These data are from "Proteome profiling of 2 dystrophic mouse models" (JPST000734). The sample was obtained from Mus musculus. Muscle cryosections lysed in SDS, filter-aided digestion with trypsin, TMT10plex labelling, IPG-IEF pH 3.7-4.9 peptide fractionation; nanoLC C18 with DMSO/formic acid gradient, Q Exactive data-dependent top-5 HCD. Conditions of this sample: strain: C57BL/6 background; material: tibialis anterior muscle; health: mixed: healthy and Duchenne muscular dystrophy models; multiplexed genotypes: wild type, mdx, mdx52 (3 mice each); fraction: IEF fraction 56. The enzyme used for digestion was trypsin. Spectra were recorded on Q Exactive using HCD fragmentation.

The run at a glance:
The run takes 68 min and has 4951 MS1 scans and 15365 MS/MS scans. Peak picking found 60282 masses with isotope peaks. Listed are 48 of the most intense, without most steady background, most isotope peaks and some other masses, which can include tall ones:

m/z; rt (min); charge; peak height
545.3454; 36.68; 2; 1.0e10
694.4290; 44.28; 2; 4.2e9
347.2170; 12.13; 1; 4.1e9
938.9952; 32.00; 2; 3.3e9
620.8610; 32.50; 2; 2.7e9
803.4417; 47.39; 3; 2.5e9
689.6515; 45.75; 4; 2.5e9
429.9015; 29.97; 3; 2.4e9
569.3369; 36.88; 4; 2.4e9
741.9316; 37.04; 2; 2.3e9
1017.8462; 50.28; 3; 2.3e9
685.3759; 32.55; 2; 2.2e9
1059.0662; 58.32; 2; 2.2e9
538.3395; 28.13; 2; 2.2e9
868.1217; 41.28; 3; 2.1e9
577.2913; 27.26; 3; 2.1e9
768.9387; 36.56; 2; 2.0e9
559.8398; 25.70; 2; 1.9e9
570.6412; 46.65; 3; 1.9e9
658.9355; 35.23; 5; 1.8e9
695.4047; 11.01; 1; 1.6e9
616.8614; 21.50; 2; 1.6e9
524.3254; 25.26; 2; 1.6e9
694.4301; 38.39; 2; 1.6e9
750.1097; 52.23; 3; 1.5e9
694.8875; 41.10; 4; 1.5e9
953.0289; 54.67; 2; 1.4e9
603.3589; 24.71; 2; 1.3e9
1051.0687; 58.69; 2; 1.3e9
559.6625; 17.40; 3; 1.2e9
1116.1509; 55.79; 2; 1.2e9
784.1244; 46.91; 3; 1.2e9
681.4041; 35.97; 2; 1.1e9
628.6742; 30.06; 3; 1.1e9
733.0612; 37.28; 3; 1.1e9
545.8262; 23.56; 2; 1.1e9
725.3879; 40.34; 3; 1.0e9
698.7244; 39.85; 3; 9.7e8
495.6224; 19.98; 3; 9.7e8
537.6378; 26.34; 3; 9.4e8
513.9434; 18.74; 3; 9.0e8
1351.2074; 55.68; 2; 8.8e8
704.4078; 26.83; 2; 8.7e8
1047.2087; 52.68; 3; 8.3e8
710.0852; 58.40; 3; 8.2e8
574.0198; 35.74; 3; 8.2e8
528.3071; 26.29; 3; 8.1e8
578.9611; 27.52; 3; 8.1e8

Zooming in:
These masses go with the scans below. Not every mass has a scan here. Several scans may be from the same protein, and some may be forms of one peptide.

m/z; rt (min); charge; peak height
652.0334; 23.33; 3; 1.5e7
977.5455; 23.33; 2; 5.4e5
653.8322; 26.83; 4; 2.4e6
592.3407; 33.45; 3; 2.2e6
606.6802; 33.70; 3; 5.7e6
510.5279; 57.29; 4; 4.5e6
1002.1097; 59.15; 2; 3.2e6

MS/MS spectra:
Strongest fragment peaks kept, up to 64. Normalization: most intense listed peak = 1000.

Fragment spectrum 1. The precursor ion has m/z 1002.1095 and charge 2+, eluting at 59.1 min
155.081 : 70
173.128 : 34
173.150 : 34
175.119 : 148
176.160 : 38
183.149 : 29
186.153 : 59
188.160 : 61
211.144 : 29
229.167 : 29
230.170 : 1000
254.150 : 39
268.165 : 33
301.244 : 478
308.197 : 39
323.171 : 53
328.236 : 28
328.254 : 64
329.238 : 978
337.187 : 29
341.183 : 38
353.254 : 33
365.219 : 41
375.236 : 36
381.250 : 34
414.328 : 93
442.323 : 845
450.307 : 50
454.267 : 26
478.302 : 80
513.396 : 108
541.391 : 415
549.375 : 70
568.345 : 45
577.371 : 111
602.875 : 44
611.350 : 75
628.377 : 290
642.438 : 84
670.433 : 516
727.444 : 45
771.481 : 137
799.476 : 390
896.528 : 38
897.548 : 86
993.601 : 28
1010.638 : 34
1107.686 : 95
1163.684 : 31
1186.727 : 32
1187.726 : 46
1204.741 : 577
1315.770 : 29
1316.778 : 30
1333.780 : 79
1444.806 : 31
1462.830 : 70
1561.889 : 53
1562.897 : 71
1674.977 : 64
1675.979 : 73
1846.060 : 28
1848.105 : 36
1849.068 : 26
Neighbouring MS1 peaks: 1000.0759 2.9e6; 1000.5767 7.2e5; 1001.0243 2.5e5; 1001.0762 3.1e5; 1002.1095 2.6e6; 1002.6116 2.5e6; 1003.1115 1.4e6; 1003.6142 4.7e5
Matches:
  (tmt)-VLVEEPPLGLVPGVSIR 0.99
From: ATP-binding cassette sub-family A member 7 (Abca7, Q91V24)
Interpreted peaks:
ion	m/z
cleaved tag	230.170
b1	329.238
b2	442.323
y12	1204.741
b4	670.433
a1	301.244
b3	541.391
b5	799.476
y6	628.377
y1	175.119
a5	771.481
internal-PPLGLV	577.371
a3	513.396
y11	1107.686
a2	414.328
y9	897.548
a4	642.438
internal-PPLGL	478.302
y13	1333.780
y6-NH3	611.350
y16 isotope	1675.979
y15 isotope	1562.897
y14	1462.830
internal-PG	155.081
y16	1674.977
y15	1561.889
y12-H2O isotope	1187.726
y7	727.444
y12^2	602.875
internal-PPLG	365.219
internal-PPL	308.197
internal-VPG	254.150
b6	896.528
internal-PGVS	341.183
y3	375.236
y10	1010.638
internal-PLGL	381.250
internal-PLG	268.165
y12-H2O	1186.727
y14-H2O	1444.806
b9	1163.684
y13-H2O isotope	1316.778
internal-PL	211.144
internal-PL-CO	183.149
y13-H2O	1315.770
internal-PGVSI	454.267

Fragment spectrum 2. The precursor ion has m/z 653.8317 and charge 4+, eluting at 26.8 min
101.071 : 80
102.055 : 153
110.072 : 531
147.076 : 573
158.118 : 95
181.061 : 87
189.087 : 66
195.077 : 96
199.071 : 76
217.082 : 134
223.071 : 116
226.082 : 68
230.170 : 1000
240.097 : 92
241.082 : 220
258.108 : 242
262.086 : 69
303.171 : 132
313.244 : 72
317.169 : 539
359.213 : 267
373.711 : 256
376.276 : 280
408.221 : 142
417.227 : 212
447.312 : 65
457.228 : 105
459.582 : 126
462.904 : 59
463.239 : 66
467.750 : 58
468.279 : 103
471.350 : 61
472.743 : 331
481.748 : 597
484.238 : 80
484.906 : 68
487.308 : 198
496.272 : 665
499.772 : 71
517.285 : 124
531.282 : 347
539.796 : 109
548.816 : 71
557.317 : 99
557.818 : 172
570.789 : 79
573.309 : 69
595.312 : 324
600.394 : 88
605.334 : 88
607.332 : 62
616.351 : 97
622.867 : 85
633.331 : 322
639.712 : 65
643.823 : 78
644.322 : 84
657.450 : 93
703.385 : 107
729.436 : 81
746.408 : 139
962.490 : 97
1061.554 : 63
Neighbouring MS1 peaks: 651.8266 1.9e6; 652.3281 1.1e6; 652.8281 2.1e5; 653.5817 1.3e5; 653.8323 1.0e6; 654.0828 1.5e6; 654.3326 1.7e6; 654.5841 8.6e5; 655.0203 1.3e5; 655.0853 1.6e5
Matches:
  (tmt)-EHHLSEVQNM(ox)ASEEK(tmt)LEQ 0.99
From: Isocitrate dehydrogenase [NAD] subunit, mitochondrial (Idh3b, A0A668KL51)
Interpreted peaks:
ion	m/z
cleaved tag	230.170
b2	496.272
b6^2	481.748
y1	147.076
b3^2	317.169
Imm-H	110.072
b7^2	531.282
b6-H2O^2	472.743
b8^2	595.312
b3	633.331
b1	359.213
b4^2	373.711
y2-H2O	258.108
b5^2	417.227
internal-EK(tmt)	487.308
Imm-E	102.055
b5-H2O^2	408.221
b4	746.408
internal-SE	217.082
internal-SEEK(tmt)	703.385
a2	468.279
b6	962.490
internal-EEK(tmt)	616.351
a3	605.334
internal-EK(tmt)L	600.394
b9-NH3^2 isotope	644.322
y4-NH3	729.436
Imm-Q	101.071
b10^3	484.238
b9-NH3^2	643.823
internal-SE-H2O	199.071
internal-NM(ox)	262.086
internal-SE-CO	189.087
b7	1061.554
internal-K(tmt)L	471.350

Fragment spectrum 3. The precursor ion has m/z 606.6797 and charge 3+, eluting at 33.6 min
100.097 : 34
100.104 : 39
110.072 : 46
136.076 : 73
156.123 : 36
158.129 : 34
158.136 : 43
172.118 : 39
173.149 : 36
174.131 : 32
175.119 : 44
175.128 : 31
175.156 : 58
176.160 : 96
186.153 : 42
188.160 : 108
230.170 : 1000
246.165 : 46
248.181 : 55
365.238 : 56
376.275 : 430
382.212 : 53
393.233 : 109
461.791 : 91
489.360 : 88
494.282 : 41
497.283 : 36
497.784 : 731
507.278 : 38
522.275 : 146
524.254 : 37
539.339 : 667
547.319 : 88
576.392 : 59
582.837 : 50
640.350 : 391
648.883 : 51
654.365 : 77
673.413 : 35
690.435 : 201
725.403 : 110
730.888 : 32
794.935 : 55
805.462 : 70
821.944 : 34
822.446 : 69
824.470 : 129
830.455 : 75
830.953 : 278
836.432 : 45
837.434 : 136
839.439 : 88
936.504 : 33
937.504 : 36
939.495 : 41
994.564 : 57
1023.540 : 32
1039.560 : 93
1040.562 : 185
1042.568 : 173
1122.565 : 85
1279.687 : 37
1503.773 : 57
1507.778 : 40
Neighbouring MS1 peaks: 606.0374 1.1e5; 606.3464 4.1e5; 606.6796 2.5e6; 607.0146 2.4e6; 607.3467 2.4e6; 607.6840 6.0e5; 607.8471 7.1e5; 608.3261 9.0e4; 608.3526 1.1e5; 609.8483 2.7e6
Matches:
  (tmt)-YEK(tmt)DVADYK(tmt) 0.99
From: High mobility group protein B3 (Hmgb3, O54879)
Interpreted peaks:
ion	m/z
cleaved tag	230.170
b4^2	497.784
y2	539.339
y1	376.275
b7^2	640.350
b2	522.275
y5	824.470
y4	725.403
b1	393.233
b5^2	547.319
y3	654.365
Imm-Y	136.076
b4	994.564
a1	365.238
y7^2	648.883
b6^2	582.837
y6	939.495
a2	494.282
b7	1279.687

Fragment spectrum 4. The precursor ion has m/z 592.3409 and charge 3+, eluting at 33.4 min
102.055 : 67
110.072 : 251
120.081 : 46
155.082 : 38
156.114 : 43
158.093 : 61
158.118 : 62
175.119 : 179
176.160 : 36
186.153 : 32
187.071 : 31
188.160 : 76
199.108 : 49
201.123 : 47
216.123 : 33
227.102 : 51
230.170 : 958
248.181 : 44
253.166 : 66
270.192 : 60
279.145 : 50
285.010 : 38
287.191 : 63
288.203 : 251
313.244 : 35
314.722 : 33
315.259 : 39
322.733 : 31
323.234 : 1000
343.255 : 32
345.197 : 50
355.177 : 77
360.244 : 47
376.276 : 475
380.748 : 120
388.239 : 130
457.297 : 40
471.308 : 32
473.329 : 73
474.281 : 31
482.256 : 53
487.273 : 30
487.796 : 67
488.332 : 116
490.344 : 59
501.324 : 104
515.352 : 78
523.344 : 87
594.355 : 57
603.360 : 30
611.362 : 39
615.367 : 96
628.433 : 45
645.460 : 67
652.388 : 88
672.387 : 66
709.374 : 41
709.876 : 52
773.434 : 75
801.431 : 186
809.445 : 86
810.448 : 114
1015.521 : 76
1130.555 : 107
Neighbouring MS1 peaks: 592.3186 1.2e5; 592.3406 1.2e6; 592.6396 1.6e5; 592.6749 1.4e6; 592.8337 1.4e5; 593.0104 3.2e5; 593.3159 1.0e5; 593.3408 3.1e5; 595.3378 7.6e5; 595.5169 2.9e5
Matches:
  (tmt)-GTINGEVDDLRK(tmt) 0.99
From: EMILIN-2 (Emilin2, Q8K482)
Interpreted peaks:
ion	m/z
y3^2	323.234
cleaved tag	230.170
y1	376.276
b6	801.431
b2	388.239
y4^2	380.748
b9	1130.555
b3	501.324
b4	615.367
y2-NH3	515.352
b8	1015.521
a6	773.434
a3	473.329
y3	645.460
Imm-E	102.055
y6^2	487.796
b5	672.387
b1	287.191
internal-LR	270.192
a2	360.244
y3-NH3	628.433
y3-NH3^2	314.722
internal-GE	187.071

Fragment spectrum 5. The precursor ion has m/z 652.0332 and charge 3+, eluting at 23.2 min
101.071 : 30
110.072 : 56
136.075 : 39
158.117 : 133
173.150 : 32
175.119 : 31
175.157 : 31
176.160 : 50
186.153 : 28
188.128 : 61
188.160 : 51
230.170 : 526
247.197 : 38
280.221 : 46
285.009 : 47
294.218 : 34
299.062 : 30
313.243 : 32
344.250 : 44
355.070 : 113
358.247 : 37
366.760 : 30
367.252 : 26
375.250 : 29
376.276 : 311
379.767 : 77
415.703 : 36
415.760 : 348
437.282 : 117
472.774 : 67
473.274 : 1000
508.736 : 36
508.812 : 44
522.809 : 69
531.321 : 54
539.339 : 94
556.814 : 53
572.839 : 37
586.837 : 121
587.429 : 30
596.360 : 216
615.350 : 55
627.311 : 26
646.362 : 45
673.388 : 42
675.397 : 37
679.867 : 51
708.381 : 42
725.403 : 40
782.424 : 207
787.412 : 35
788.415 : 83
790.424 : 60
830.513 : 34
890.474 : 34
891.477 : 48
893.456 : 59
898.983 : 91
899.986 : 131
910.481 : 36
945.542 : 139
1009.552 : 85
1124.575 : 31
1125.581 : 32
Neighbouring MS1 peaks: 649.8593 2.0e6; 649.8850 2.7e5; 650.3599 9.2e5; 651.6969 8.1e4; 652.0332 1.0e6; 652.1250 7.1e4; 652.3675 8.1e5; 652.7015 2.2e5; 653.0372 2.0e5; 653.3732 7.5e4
Matches:
  (tmt)-K(tmt)QDDVQGEGYK(tmt) 0.99
From: Ankyrin 3, epithelial (Ank3, S4R2S8)
Interpreted peaks:
ion	m/z
b4^2	473.274
cleaved tag	230.170
b3^2	415.760
y1	376.276
y3	596.360
y5	782.424
b4	945.542
b6^2	586.837
y2	539.339
y7	1009.552
b5^2	522.809
y6-NH3	893.456
b7^2	615.350
b8^2	679.867
parent-NH3^3	646.362
b9^2	708.381
y4	725.403
Imm-Y	136.075
b2^2	358.247
y6	910.481
b3	830.513
b1^2	294.218
y8 isotope	1125.581
y8	1124.575
Imm-Q	101.071
b1	587.429

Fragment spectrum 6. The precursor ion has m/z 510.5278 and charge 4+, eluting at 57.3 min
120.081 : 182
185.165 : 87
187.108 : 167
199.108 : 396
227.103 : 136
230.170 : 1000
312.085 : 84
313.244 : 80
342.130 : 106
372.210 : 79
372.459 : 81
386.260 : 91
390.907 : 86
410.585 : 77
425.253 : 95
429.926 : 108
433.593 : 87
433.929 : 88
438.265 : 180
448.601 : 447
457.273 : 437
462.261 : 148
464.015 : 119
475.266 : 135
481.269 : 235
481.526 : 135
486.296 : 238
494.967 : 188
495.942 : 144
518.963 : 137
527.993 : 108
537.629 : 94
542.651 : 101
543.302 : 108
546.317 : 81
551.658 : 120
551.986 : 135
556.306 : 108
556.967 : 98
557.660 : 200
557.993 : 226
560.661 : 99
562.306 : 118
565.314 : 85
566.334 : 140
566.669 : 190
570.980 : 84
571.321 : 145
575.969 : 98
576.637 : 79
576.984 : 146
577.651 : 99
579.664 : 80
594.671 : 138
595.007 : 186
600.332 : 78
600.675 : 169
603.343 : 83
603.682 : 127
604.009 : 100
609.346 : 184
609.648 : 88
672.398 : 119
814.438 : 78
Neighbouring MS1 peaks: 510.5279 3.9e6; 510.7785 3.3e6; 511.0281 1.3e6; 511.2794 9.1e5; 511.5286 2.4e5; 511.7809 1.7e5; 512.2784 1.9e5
Matches: no confident match

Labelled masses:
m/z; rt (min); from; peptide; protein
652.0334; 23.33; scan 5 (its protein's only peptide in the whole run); (tmt)-K(tmt)QDDVQGEGYK(tmt); Ank3 (rests on one peptide)
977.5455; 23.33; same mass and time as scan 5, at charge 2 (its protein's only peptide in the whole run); (tmt)-K(tmt)QDDVQGEGYK(tmt); Ank3 (rests on one peptide)
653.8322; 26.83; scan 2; (tmt)-EHHLSEVQNM(ox)ASEEK(tmt)LEQ; Idh3b
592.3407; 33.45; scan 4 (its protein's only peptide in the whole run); (tmt)-GTINGEVDDLRK(tmt); Emilin2 (rests on one peptide)
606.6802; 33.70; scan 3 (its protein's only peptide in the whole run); (tmt)-YEK(tmt)DVADYK(tmt); Hmgb3 (rests on one peptide)
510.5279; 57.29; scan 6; no label; -
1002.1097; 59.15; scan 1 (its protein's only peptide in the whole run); (tmt)-VLVEEPPLGLVPGVSIR; Abca7 (rests on one peptide)